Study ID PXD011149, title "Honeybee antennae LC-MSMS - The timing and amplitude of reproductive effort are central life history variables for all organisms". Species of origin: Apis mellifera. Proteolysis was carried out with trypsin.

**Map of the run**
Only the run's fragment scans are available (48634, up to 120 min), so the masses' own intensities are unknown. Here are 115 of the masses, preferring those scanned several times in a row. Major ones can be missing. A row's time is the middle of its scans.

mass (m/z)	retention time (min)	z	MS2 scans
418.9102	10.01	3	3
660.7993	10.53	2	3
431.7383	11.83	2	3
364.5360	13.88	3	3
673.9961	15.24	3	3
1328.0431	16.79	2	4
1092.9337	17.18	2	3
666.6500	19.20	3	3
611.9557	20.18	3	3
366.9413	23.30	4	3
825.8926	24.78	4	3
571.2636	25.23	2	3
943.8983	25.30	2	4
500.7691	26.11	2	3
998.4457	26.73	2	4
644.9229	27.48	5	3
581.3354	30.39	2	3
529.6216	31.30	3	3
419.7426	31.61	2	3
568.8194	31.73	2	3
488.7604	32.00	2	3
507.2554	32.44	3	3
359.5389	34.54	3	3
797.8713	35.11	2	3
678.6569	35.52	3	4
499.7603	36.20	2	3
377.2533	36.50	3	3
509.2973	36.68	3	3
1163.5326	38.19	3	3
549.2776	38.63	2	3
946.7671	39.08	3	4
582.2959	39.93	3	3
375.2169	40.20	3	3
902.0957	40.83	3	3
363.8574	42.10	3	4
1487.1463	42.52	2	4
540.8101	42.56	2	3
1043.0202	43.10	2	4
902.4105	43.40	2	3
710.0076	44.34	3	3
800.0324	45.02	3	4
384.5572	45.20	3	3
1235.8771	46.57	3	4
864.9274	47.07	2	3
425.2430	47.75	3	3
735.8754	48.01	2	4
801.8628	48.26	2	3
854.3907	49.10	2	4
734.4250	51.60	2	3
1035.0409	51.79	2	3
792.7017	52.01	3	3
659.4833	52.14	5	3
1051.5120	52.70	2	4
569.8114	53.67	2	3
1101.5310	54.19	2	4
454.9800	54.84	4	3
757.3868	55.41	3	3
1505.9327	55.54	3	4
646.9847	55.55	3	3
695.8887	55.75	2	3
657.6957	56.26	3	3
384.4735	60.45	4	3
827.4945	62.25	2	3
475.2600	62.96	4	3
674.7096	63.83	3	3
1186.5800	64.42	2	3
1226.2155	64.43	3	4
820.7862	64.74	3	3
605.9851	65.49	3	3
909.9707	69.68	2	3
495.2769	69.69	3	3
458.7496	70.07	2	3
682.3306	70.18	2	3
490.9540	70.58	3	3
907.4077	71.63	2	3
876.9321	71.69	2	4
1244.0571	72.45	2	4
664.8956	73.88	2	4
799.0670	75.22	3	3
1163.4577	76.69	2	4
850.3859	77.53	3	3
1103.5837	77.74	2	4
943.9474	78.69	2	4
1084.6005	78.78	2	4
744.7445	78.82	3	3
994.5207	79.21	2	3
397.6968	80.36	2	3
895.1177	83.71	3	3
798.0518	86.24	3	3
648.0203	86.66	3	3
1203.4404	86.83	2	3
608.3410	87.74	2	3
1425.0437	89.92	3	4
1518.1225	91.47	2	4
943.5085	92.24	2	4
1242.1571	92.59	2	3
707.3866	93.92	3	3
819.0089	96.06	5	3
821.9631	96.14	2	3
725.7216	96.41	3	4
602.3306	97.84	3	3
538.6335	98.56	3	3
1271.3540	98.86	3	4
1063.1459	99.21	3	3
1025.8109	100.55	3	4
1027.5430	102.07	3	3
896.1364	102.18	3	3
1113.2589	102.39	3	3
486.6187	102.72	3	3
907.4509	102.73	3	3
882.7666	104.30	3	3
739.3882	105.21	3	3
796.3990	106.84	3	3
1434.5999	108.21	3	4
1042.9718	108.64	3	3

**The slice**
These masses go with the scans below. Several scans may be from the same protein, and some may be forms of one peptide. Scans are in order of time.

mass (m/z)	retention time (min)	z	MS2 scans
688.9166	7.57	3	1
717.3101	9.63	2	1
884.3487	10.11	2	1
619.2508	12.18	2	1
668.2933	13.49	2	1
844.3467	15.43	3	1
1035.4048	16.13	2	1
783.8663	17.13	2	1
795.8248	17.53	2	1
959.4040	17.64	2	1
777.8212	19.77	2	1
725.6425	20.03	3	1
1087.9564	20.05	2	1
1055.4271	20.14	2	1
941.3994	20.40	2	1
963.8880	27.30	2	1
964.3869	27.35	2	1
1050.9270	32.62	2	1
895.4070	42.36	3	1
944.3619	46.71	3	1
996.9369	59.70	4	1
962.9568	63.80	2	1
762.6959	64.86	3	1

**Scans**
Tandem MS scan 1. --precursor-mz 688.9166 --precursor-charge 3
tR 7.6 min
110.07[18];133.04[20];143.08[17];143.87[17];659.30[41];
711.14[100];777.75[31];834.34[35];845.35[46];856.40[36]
Peak annotations:
y6 659.30
y8 +GE 845.35
immonium H 110.07
immonium C(cam) 133.04
ID: SC[Carbamidomethyl]HGQDQC[Carbamidomethyl]SC[Carbamidomethyl]GEAC[Carbamidomethyl]HSGK, 60%

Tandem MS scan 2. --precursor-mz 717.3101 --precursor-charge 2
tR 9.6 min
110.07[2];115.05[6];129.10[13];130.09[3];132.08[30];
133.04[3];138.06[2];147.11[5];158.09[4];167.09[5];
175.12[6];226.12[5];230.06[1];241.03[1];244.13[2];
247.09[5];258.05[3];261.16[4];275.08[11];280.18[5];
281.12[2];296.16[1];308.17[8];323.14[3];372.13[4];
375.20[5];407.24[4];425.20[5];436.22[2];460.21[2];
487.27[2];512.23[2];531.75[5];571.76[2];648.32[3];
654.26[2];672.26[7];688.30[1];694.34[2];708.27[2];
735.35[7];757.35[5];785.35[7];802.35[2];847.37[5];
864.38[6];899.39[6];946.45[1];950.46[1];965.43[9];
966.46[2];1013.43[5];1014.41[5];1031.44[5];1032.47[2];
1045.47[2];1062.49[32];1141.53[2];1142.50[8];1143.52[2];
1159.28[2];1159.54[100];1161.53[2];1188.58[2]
Peak annotations:
y1 +K 147.11
y2 +N 261.16
y3 +N 375.20
y5 +C[Carbamidomethyl]I 648.32
y6 +S 735.35
y7 +E 864.38
y8 +T 965.43
y9 +P 1062.49
y9²⁺ 531.75
y10 +P 1159.54
b2 +NC[Carbamidomethyl] 275.08
b3 +P 372.13
y1-H2O 129.10
y1-NH3 130.09
y2-NH3 244.13
y7-NH3 847.37
y9-NH3 1045.47
y10-H2O 1141.53
y10-NH3 1142.50
y10-NH3²⁺ 571.76
b2-NH3 258.05
a2 247.09
internal PPT 296.16
internal PPTE 425.20
internal PPTES 512.23
internal PPTESC[Carbamidomethyl] 672.26
internal PTESC[Carbamidomethyl]I 688.30
immonium C(cam) 133.04
ID: NC[Carbamidomethyl]PPTESC[Carbamidomethyl]INNK, 99%

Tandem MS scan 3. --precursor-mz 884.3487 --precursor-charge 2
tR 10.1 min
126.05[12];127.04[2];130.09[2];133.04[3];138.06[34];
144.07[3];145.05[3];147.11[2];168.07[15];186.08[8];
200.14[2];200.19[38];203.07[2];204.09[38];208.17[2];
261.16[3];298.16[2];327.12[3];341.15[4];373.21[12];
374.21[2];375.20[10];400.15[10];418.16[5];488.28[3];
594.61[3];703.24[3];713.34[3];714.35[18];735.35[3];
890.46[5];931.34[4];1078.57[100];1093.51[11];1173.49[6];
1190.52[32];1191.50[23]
Peak annotations:
y1 +K 147.11
y2 +N 261.16
y3 +N 375.20
y4 +I 488.28
y6 +SC[Carbamidomethyl] 735.35
y10 1190.52
b2 +SD 203.07
b4 +NT 418.16
y1-NH3 130.09
y10-NH3 1173.49
b4-H2O 400.15
immonium C(cam) 133.04
ID: SDNTC[Carbamidomethyl]PNDESC[Carbamidomethyl]INNK, 99%

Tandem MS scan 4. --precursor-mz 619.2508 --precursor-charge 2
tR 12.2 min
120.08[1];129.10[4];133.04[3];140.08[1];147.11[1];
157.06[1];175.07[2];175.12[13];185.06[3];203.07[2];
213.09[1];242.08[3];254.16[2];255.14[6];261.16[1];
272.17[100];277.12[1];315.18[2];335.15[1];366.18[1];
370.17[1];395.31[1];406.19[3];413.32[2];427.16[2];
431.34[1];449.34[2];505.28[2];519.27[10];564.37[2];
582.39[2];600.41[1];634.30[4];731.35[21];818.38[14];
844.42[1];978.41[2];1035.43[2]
Peak annotations:
y1 +R 175.12
y2 +C[Carbamidomethyl] 335.15
y3 +A 406.19
y4 +L 519.27
y5 +D 634.30
y6 +P 731.35
y6²⁺ 366.18
y7 +S 818.38
y8 +C[Carbamidomethyl] 978.41
y9 +G 1035.43
b2 +DS 203.07
b2-H2O 185.06
b3-H2O 242.08
a2 175.07
immonium C(cam) 133.04
ID: DSGC[Carbamidomethyl]SPDLAC[Carbamidomethyl]R, 99%

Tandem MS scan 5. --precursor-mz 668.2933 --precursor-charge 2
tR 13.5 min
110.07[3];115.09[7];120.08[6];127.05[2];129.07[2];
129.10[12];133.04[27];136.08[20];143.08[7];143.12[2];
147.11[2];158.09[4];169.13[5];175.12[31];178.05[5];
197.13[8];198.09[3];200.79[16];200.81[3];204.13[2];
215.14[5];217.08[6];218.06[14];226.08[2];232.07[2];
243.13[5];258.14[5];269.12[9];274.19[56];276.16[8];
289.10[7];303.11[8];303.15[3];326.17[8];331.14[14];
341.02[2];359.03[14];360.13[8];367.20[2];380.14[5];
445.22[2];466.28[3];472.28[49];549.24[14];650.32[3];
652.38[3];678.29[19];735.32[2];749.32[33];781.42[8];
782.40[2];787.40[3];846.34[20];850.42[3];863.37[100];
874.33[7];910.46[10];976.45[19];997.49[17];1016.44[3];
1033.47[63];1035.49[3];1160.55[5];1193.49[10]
Peak annotations:
y1 +R 175.12
y2 +V 274.19
y4 +C[Carbamidomethyl]D 549.24
y5 +E 678.29
y6 +A 749.32
y7 +N 863.37
y8 +I 976.45
y9 +G 1033.47
b2 +AA 143.08
b3 +C[Carbamidomethyl] 303.11
b4 +G 360.13
y1-NH3 158.09
y7-NH3 846.34
y9-NH3 1016.44
a2 115.09
internal C[Carbamidomethyl]G 218.06
internal AC[Carbamidomethyl] 232.07
internal AC[Carbamidomethyl]G 289.10
internal C[Carbamidomethyl]GI 331.14
immonium C(cam) 133.04
ID: AAC[Carbamidomethyl]GINAEC[Carbamidomethyl]DVR, 99%

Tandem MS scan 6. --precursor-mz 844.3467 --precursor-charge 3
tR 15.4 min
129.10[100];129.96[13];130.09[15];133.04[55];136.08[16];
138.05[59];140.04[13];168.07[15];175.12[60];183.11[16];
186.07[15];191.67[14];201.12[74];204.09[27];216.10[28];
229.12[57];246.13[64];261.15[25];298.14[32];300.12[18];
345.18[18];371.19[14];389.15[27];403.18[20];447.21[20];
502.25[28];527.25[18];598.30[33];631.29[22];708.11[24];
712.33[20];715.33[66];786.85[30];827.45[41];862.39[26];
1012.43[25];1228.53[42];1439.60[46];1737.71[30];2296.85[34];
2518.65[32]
Peak annotations:
y2 +NK 261.15
y4 +DA 447.21
y8 1012.43
y12 1439.60
b2 +VE 229.12
b3 +C[Carbamidomethyl] 389.15
y1-H2O 129.10
y1-NH3 130.09
a2 201.12
internal PSD 300.12
immonium C(cam) 133.04
immonium Y 136.08
ID: VEC[Carbamidomethyl]LSNNDC[Carbamidomethyl]PSDKYC[Carbamidomethyl]NQDANK, 90%

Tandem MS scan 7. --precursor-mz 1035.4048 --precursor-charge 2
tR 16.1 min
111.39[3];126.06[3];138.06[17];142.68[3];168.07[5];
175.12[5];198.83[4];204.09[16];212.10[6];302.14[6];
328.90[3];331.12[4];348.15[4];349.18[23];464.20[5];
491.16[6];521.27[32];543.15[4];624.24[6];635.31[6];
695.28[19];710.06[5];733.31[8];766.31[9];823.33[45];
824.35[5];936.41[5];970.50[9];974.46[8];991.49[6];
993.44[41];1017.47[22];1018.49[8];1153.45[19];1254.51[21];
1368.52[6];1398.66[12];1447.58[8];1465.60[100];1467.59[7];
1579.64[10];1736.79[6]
Peak annotations:
y1 +R 175.12
y3 +SS 349.18
y4 +D 464.20
y5 +C[Carbamidomethyl] 624.24
y6 +A 695.28
y7 +A 766.31
y8 +G 823.33
y9 +L 936.41
y10 +G 993.44
y11 +C[Carbamidomethyl] 1153.45
y12 +T 1254.51
y14 +PN 1465.60
y14²⁺ 733.31
y15 +N 1579.64
b3 +SDQ 331.12
b4 +C[Carbamidomethyl] 491.16
internal NP 212.10
ID: SDQC[Carbamidomethyl]NPNTC[Carbamidomethyl]GLGAAC[Carbamidomethyl]DSSR, 99%

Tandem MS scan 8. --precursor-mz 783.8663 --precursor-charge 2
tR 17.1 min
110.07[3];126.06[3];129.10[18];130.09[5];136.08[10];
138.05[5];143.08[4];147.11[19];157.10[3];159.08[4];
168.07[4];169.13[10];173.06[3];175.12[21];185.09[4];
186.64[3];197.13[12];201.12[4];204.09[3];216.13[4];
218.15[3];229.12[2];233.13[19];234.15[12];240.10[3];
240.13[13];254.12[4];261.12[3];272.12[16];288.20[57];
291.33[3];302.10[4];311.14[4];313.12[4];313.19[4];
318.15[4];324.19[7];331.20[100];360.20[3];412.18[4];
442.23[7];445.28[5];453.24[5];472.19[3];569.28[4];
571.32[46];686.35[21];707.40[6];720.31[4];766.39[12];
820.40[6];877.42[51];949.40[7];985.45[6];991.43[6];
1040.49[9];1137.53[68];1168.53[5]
Peak annotations:
y1 +K 147.11
y2 +A 218.15
y5 +GAV 445.28
y9 820.40
y10 +G 877.42
y11 +Y 1040.49
y12 +P 1137.53
y12²⁺ 569.28
b2 +GT 159.08
y1-H2O 129.10
y1-NH3 130.09
y2-NH3 201.12
b3-H2O 240.13
b5-H2O 412.18
internal VGD 272.12
internal PYG 318.15
immonium Y 136.08
ID: GTVGDPYGGGC[Carbamidomethyl]TGAVAK, 99%

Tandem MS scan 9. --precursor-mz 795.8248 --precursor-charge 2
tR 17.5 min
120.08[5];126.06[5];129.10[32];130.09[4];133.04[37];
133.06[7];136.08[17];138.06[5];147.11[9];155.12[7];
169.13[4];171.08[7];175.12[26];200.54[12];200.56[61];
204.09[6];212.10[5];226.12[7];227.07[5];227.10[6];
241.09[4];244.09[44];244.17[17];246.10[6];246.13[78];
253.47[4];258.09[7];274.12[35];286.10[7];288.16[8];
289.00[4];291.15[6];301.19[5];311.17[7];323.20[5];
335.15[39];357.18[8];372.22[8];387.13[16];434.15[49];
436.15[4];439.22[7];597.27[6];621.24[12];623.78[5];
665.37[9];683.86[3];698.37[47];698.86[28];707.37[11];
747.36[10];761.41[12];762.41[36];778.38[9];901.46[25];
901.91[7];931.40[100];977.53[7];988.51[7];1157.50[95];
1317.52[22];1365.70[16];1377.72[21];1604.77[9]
Peak annotations:
y1 +R 175.12
y2 +C[Carbamidomethyl] 335.15
y5 +GND 621.24
y8 +PNV 931.40
y10 +PE 1157.50
y11 +C[Carbamidomethyl] 1317.52
b2 +C[Carbamidomethyl]L 274.12
b3 +C[Carbamidomethyl] 434.15
a1 133.04
a2 246.13
internal PN 212.10
internal PE 227.10
internal C[Carbamidomethyl]P 258.09
internal PNV 311.17
internal C[Carbamidomethyl]PE 387.13
ID: C[Carbamidomethyl]LC[Carbamidomethyl]PEPNVGNDC[Carbamidomethyl]R, 99%

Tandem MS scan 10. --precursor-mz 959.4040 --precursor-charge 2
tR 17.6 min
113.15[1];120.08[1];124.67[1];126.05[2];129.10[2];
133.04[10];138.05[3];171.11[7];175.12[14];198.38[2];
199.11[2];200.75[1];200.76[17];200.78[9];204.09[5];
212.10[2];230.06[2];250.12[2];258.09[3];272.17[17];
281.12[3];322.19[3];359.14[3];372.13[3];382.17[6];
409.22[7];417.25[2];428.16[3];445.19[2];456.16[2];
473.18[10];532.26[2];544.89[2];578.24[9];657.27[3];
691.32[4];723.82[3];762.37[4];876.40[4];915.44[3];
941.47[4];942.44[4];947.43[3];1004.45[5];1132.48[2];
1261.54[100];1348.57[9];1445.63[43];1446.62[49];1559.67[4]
Peak annotations:
y1 +R 175.12
y4 +C[Carbamidomethyl]NE 578.24
y5 +I 691.32
y6 +A 762.37
y7 +N 876.40
y8 +A 947.43
y9 +G 1004.45
y11 +PC[Carbamidomethyl] 1261.54
y12 +S 1348.57
y13 +P 1445.63
y14 +N 1559.67
b2 +TP 199.11
b3 +C[Carbamidomethyl] 359.14
b4 +N 473.18
b6 +PS 657.27
b4-NH3 456.16
a2 171.11
a4 445.19
internal NP 212.10
internal PC[Carbamidomethyl] 258.09
internal PC[Carbamidomethyl]N 372.13
immonium C(cam) 133.04
y13 isotope 1446.62
ID: TPC[Carbamidomethyl]NPSPC[Carbamidomethyl]GANAIC[Carbamidomethyl]NER, 99%

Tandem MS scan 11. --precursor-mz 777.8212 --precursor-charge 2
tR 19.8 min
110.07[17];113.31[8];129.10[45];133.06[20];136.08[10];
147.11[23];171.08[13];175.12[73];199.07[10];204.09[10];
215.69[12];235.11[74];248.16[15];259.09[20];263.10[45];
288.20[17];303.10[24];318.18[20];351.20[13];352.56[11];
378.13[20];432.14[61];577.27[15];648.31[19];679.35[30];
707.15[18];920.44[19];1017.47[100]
Peak annotations:
y1 +K 147.11
y3 +NG 318.18
y5 +C[Carbamidomethyl]V 577.27
y6 +A 648.31
y10 1017.47
b2 +DF 263.10
b3 +D 378.13
y1-H2O 129.10
a2 235.11
ID: DFDC[Carbamidomethyl]PSNAAC[Carbamidomethyl]VNGK, 99%

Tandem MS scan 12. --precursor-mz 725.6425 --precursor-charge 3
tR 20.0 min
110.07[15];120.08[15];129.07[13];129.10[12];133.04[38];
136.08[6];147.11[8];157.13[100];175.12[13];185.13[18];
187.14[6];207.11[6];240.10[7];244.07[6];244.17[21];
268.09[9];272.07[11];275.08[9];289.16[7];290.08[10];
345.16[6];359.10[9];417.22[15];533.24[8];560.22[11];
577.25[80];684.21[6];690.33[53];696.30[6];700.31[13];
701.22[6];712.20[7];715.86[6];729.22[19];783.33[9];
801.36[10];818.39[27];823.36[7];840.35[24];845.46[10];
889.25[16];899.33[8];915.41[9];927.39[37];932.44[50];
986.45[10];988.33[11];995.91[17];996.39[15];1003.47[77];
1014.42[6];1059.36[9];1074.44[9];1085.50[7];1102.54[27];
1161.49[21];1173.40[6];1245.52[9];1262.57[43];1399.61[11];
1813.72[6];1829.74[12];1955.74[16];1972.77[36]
Peak annotations:
y1 +R 175.12
y2 +N 289.16
y3 +Q 417.22
y4 +C[Carbamidomethyl] 577.25
y5 +I 690.33
y6 +Q 818.39
y7 +N 932.44
y8 +A 1003.47
y9 +V 1102.54
y10 +C[Carbamidomethyl] 1262.57
y11²⁺ +H 700.31
y16²⁺ 995.91
b2 +AI 185.13
b3 +C[Carbamidomethyl] 345.16
y4-NH3 560.22
y6-NH3 801.36
y7-NH3 915.41
y8-NH3 986.45
y15-NH3 1813.72
y16-H2O 1972.77
a2 157.13
internal C[Carbamidomethyl]N 275.08
immonium H 110.07
immonium C(cam) 133.04
ID: AIC[Carbamidomethyl]NSDDHC[Carbamidomethyl]VANQIC[Carbamidomethyl]QNR, 99%
Apparently also in the isolation window: EC[Carbamidomethyl]SFSGSYC[Carbamidomethyl]EPK, 2+, precursor 725.79. Ions: y1 147.11, y2 244.17, b2 290.08, y4 533.24, y5 696.30, y6 783.33, y7 840.35, y8 927.39, y10 1161.49

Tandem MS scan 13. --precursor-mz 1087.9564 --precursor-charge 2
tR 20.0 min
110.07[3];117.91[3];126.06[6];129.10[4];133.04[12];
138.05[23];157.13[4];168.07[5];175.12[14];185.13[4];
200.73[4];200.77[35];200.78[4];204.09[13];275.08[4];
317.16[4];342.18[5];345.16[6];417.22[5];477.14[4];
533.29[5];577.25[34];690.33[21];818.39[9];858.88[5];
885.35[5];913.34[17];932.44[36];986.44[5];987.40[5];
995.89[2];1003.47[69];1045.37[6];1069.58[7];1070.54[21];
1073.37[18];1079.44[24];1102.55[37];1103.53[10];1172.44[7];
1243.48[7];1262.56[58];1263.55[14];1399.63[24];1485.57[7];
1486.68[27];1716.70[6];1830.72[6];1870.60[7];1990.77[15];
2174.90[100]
Same neutral mass as scan 12, at another charge and at about the same time. The peaks in common include that scan's y4, y5, y6, y7, y8, y9, y10 and y16²⁺.
Peak annotations:
y1 +R 175.12
y3 +QN 417.22
y4 +C[Carbamidomethyl] 577.25
y5 +I 690.33
y6 +Q 818.39
y7 +N 932.44
y8 +A 1003.47
y9 +V 1102.55
y10 +C[Carbamidomethyl] 1262.56
y11 +H 1399.63
y14 +SDD 1716.70
y16 +C[Carbamidomethyl]N 1990.77
y16²⁺ 995.89
b2 +AI 185.13
b3 +C[Carbamidomethyl] 345.16
b8 913.34
b9 +C[Carbamidomethyl] 1073.37
b10 +V 1172.44
b11 +A 1243.48
b13 +NQ 1485.57
y8-NH3 986.44
y16-NH3²⁺ 987.40
a2 157.13
a3 317.16
a8 885.35
a9 1045.37
prec-NH3²⁺ 1079.44
prec 2174.90
internal C[Carbamidomethyl]N 275.08
internal C[Carbamidomethyl]NSD 477.14
immonium H 110.07
immonium C(cam) 133.04
ID: AIC[Carbamidomethyl]NSDDHC[Carbamidomethyl]VANQIC[Carbamidomethyl]QNR, 99%

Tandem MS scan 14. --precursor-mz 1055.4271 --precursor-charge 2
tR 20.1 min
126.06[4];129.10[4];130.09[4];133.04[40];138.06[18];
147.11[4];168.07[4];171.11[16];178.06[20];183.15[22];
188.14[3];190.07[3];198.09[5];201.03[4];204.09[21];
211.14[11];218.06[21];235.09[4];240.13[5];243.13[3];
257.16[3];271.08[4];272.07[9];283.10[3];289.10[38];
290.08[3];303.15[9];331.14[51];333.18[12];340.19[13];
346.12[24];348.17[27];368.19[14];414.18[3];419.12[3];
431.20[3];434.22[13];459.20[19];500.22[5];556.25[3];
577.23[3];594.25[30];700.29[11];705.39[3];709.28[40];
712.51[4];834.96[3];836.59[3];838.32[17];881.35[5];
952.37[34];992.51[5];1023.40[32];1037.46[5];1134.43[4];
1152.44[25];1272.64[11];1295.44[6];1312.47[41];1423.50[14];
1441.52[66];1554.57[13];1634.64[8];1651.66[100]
Peak annotations:
y1 +K 147.11
y3 +GE 333.18
y4 +T 434.22
y5 +C[Carbamidomethyl] 594.25
y6 +D 709.28
y7 +E 838.32
y8 +N 952.37
y9 +A 1023.40
y10 +E 1152.44
y11 +C[Carbamidomethyl] 1312.47
y12 +E 1441.52
y14 +PI 1651.66
b2 +IG 171.11
b3 +C[Carbamidomethyl] 331.14
b4 +Q 459.20
b5 +P 556.25
y1-H2O 129.10
y1-NH3 130.09
y5-NH3 577.23
y10-H2O 1134.43
y11-NH3 1295.44
y12-H2O 1423.50
y14-NH3 1634.64
y15-H2O²⁺ 881.35
a3 303.15
a4 431.20
internal PI-CO 183.15
internal GC[Carbamidomethyl]-CO 190.07
internal PI 211.14
internal GC[Carbamidomethyl] 218.06
internal IE 243.13
internal EC[Carbamidomethyl]-H2O 272.07
internal C[Carbamidomethyl]Q 289.10
internal EC[Carbamidomethyl] 290.08
internal PIE 340.19
internal GC[Carbamidomethyl]Q 346.12
internal EC[Carbamidomethyl]E 419.12
internal PIEC[Carbamidomethyl] 500.22
internal PIEC[Carbamidomethyl]EA 700.29
immonium C(cam) 133.04
ID: IGC[Carbamidomethyl]QPIEC[Carbamidomethyl]EANEDC[Carbamidomethyl]TGEK, 99%

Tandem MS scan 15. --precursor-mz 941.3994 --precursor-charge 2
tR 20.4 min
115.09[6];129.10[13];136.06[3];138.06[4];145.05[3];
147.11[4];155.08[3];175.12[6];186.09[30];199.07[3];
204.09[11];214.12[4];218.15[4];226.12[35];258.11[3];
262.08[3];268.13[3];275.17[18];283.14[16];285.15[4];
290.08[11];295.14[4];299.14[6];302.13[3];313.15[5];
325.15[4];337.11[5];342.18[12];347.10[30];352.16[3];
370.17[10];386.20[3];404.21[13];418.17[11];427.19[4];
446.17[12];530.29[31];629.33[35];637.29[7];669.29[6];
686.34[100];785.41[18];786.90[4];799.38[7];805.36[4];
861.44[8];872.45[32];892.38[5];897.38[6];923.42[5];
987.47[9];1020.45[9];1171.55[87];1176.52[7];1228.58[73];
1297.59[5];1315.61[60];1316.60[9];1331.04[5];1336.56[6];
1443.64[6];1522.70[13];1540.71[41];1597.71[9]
Peak annotations:
y1 +K 147.11
y5 530.29
y7 +C[Carbamidomethyl]D 805.36
y8 +S 892.38
y10 +GA 1020.45
y12 +GV 1176.52
y13 +C[Carbamidomethyl] 1336.56
b2 +C[Carbamidomethyl]E 290.08
b3 +G 347.10
b4 +V 446.17
y1-H2O 129.10
a2 262.08
ID: C[Carbamidomethyl]EGVVC[Carbamidomethyl]GVGASC[Carbamidomethyl]DPATNK via the M+1 peak, 90%

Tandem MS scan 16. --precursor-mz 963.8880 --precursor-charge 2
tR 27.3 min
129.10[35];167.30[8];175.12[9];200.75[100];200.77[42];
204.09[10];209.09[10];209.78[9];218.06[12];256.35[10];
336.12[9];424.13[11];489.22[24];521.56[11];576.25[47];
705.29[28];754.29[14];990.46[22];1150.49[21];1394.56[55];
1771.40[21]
Peak annotations:
y1 +R 175.12
y4 +PC[Carbamidomethyl]G 489.22
y5 +S 576.25
y6 +E 705.29
y9 +TAL 990.46
y10 +C[Carbamidomethyl] 1150.49
y12 +DE 1394.56
b2 +GC[Carbamidomethyl] 218.06
ID: GC[Carbamidomethyl]SDIDEC[Carbamidomethyl]TALESPC[Carbamidomethyl]GR, 99%

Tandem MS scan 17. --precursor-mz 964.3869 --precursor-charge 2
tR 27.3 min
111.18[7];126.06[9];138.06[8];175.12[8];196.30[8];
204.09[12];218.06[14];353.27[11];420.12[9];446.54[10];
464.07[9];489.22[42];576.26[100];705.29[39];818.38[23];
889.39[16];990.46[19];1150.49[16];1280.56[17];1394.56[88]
Peak annotations:
y1 +R 175.12
y4 +PC[Carbamidomethyl]G 489.22
y5 +S 576.26
y6 +E 705.29
y7 +L 818.38
y9 +TA 990.46
y10 +C[Carbamidomethyl] 1150.49
y12 +DE 1394.56
b2 +GC[Carbamidomethyl] 218.06
b4 +SD 420.12
ID: GC[Carbamidomethyl]SDIDEC[Carbamidomethyl]TALESPC[Carbamidomethyl]GR via the M+1 peak, 99%

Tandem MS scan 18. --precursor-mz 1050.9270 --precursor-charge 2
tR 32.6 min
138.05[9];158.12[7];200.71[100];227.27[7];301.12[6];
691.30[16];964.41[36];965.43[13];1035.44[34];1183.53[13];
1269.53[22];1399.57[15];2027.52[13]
Peak annotations:
y5 691.30
y7 +C[Carbamidomethyl]L 964.41
y8 +A 1035.44
y10 +SF 1269.53
ID: ADVEC[Carbamidomethyl]QESFAC[Carbamidomethyl]LNNQC[Carbamidomethyl]R, 90%

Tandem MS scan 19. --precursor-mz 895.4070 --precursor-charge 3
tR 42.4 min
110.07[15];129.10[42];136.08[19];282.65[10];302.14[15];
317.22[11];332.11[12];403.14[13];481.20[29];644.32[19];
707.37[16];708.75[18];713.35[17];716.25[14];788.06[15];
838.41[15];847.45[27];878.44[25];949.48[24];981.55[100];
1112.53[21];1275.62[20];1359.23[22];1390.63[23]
Peak annotations:
y4 481.20
y6 +LI 707.37
y9 +GNA 949.48
y10 +Y 1112.53
y11 +Y 1275.62
y1-H2O 129.10
immonium H 110.07
immonium Y 136.08
ID: VANHVAQC[Carbamidomethyl]SC[Carbamidomethyl]PANYYGNALISC[Carbamidomethyl]SK, 60%

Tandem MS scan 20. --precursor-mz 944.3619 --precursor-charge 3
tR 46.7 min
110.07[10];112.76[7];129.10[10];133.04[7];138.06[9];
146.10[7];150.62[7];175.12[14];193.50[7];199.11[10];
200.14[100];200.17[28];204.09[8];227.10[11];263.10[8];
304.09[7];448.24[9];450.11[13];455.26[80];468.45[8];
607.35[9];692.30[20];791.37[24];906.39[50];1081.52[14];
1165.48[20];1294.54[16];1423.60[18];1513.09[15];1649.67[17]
Peak annotations:
y1 +R 175.12
y3 +C[Carbamidomethyl]L 448.24
y5 +DE 692.30
y6 +V 791.37
y7 +D 906.39
y9 +C[Carbamidomethyl]V 1165.48
y10 +E 1294.54
y11 +E 1423.60
y13 +PE 1649.67
b3 +C[Carbamidomethyl]EC[Carbamidomethyl] 450.11
a1 133.04
ID: C[Carbamidomethyl]EC[Carbamidomethyl]PEGYNGNPEEEC[Carbamidomethyl]VDVDEC[Carbamidomethyl]LR via the M+1 peak, 80% / C[Carbamidomethyl]EC[Carbamidomethyl]PEGYN[Deamidated]GNPEEEC[Carbamidomethyl]VDVDEC[Carbamidomethyl]LR, 5%
A deamidated peptide is hard to tell from a heavier isotope of the unmodified one.

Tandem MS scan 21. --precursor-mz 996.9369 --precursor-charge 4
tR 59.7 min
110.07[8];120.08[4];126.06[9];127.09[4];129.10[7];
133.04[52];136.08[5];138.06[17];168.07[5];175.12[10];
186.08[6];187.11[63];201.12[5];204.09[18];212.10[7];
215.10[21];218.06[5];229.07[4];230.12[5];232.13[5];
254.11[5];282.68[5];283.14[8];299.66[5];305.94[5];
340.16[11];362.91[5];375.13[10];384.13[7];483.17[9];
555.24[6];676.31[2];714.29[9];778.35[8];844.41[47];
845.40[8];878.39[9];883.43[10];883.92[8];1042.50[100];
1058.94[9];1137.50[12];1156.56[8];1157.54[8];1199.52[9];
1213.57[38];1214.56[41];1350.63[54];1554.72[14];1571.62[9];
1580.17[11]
Peak annotations:
y1 +R 175.12
y7 844.41
y9 +PT 1042.50
y10 +N 1156.56
y11 +G 1213.57
y12 +H 1350.63
y14 +GF 1554.72
b2 +DV 215.10
b3 +C[Carbamidomethyl] 375.13
b7 714.29
a2 187.11
internal SI 201.12
internal PN 212.10
internal C[Carbamidomethyl]G 218.06
internal PNA 283.14
internal GPNA 340.16
immonium H 110.07
immonium F 120.08
immonium C(cam) 133.04
y11 isotope 1214.56
ID: DVC[Carbamidomethyl]GPNAIC[Carbamidomethyl]SITDHATSC[Carbamidomethyl]TC[Carbamidomethyl]PLGFHGNPTPQQGC[Carbamidomethyl]VR, 90%

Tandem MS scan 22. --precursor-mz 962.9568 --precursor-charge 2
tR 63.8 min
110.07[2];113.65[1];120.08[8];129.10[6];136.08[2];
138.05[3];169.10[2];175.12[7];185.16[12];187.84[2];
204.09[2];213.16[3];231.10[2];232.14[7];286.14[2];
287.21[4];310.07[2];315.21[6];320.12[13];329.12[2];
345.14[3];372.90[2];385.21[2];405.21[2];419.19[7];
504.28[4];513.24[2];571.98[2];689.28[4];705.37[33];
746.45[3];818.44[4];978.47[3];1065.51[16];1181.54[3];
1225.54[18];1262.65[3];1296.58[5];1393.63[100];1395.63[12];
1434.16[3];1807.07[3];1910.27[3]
Peak annotations:
y1 +R 175.12
y2 +G 232.14
y6 705.37
y7 +L 818.44
y8 +C[Carbamidomethyl] 978.47
y9 +S 1065.51
y10 +C[Carbamidomethyl] 1225.54
y11 +A 1296.58
y12 +P 1393.63
b2 +VI 213.16
b4 +DG 385.21
a2 185.16
internal PA 169.10
internal IDG 286.14
internal DGF 320.12
internal PAC[Carbamidomethyl] 329.12
internal PAC[Carbamidomethyl]SC[Carbamidomethyl]L 689.28
immonium F 120.08
immonium Y 136.08
ID: VIDGFPAC[Carbamidomethyl]SC[Carbamidomethyl]LPNYVGR, 99%

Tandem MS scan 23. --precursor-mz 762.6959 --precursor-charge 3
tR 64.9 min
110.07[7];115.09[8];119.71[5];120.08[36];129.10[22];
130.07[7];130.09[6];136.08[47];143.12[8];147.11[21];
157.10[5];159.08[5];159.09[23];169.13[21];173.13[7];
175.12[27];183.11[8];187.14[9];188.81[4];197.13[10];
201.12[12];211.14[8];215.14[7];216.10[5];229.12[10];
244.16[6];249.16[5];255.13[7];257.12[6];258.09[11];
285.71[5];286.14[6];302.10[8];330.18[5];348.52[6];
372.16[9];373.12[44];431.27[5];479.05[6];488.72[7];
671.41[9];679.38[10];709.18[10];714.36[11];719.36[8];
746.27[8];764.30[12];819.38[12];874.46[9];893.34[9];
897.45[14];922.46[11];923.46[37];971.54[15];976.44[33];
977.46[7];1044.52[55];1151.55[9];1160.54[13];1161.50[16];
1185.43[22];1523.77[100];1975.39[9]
Peak annotations:
y1 +K 147.11
y7 719.36
y9 +PC[Carbamidomethyl] 976.44
y9²⁺ 488.72
y11 +PS 1160.54
b2 +VT 201.12
y1-H2O 129.10
y1-NH3 130.09
b2-H2O 183.11
b3-H2O 330.18
a2 173.13
immonium F 120.08
ID: VTFPVPLPC[Carbamidomethyl]DPSPC[Carbamidomethyl]GANAVC[Carbamidomethyl]K, 90%

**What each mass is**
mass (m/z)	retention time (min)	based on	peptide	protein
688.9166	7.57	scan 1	SC[Carbamidomethyl]HGQDQC[Carbamidomethyl]SC[Carbamidomethyl]GEAC[Carbamidomethyl]HSGK (uncertain)	Uncharacterized protein LOC551170 isoform X1 (A0A7M7KZT6), if the peptide is right
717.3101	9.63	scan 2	NC[Carbamidomethyl]PPTESC[Carbamidomethyl]INNK	Uncharacterized protein LOC551170 isoform X1 (A0A7M7KZT6)
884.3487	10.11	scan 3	SDNTC[Carbamidomethyl]PNDESC[Carbamidomethyl]INNK	Uncharacterized protein LOC551170 isoform X1 (A0A7M7KZT6)
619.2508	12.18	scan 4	DSGC[Carbamidomethyl]SPDLAC[Carbamidomethyl]R	Uncharacterized protein LOC551170 isoform X1 (A0A7M7KZT6)
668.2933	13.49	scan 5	AAC[Carbamidomethyl]GINAEC[Carbamidomethyl]DVR	Uncharacterized protein LOC551170 isoform X1 (A0A7M7KZT6)
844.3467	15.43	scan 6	VEC[Carbamidomethyl]LSNNDC[Carbamidomethyl]PSDKYC[Carbamidomethyl]NQDANK	Uncharacterized protein LOC551170 isoform X1 (A0A7M7KZT6)
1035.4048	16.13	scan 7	SDQC[Carbamidomethyl]NPNTC[Carbamidomethyl]GLGAAC[Carbamidomethyl]DSSR	Uncharacterized protein LOC551170 isoform X1 (A0A7M7KZT6)
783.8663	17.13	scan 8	GTVGDPYGGGC[Carbamidomethyl]TGAVAK	Uncharacterized protein LOC551170 isoform X1 (A0A7M7KZT6)
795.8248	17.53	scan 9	C[Carbamidomethyl]LC[Carbamidomethyl]PEPNVGNDC[Carbamidomethyl]R	Uncharacterized protein LOC551170 isoform X1 (A0A7M7KZT6)
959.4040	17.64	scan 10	TPC[Carbamidomethyl]NPSPC[Carbamidomethyl]GANAIC[Carbamidomethyl]NER	Uncharacterized protein LOC551170 isoform X1 (A0A7M7KZT6)
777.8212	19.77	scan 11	DFDC[Carbamidomethyl]PSNAAC[Carbamidomethyl]VNGK	Uncharacterized protein LOC551170 isoform X1 (A0A7M7KZT6)
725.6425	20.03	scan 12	AIC[Carbamidomethyl]NSDDHC[Carbamidomethyl]VANQIC[Carbamidomethyl]QNR	Uncharacterized protein LOC551170 isoform X1 (A0A7M7KZT6)
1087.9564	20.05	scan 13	AIC[Carbamidomethyl]NSDDHC[Carbamidomethyl]VANQIC[Carbamidomethyl]QNR	Uncharacterized protein LOC551170 isoform X1 (A0A7M7KZT6)
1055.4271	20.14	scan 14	IGC[Carbamidomethyl]QPIEC[Carbamidomethyl]EANEDC[Carbamidomethyl]TGEK	Uncharacterized protein LOC551170 isoform X1 (A0A7M7KZT6)
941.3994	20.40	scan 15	C[Carbamidomethyl]EGVVC[Carbamidomethyl]GVGASC[Carbamidomethyl]DPATNK via the M+1 peak	Uncharacterized protein LOC551170 isoform X1 (A0A7M7KZT6)
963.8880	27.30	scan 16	GC[Carbamidomethyl]SDIDEC[Carbamidomethyl]TALESPC[Carbamidomethyl]GR	Uncharacterized protein LOC551170 isoform X1 (A0A7M7KZT6)
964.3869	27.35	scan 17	GC[Carbamidomethyl]SDIDEC[Carbamidomethyl]TALESPC[Carbamidomethyl]GR via the M+1 peak	Uncharacterized protein LOC551170 isoform X1 (A0A7M7KZT6)
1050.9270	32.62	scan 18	ADVEC[Carbamidomethyl]QESFAC[Carbamidomethyl]LNNQC[Carbamidomethyl]R	Uncharacterized protein LOC551170 isoform X1 (A0A7M7KZT6)
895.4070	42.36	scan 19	VANHVAQC[Carbamidomethyl]SC[Carbamidomethyl]PANYYGNALISC[Carbamidomethyl]SK (uncertain)	Uncharacterized protein LOC551170 isoform X1 (A0A7M7KZT6), if the peptide is right
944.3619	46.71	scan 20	C[Carbamidomethyl]EC[Carbamidomethyl]PEGYNGNPEEEC[Carbamidomethyl]VDVDEC[Carbamidomethyl]LR via the M+1 peak (uncertain)	Uncharacterized protein LOC551170 isoform X1 (A0A7M7KZT6)
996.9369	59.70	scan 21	DVC[Carbamidomethyl]GPNAIC[Carbamidomethyl]SITDHATSC[Carbamidomethyl]TC[Carbamidomethyl]PLGFHGNPTPQQGC[Carbamidomethyl]VR	Uncharacterized protein LOC551170 isoform X1 (A0A7M7KZT6)
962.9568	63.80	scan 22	VIDGFPAC[Carbamidomethyl]SC[Carbamidomethyl]LPNYVGR	Uncharacterized protein LOC551170 isoform X1 (A0A7M7KZT6)
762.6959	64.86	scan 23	VTFPVPLPC[Carbamidomethyl]DPSPC[Carbamidomethyl]GANAVC[Carbamidomethyl]K	Uncharacterized protein LOC551170 isoform X1 (A0A7M7KZT6)

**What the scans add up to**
- Scans 2, 3, 4, 5, 6, 7, 8, 9, 10, 11, 12, 13, 14, 15, 16, 17, 18, 20, 21, 22 and 23: 19 peptides of Uncharacterized protein LOC551170 isoform X1 (LOC551170, A0A7M7KZT6). These scans cover residues 273-295, 448-464, 726-738, 1123-1139, 1263-1280, 2018-2029, 2038-2073, 2275-2295, 2628-2645, 2853-2864, 3085-3101, 3186-3203, 3211-3225, 3727-3740, 3784-3794, 5441-5459, 5793-5813, 6028-6044 and 6121-6137 of its 19495 residues. Scans 1 and 19 may belong here too.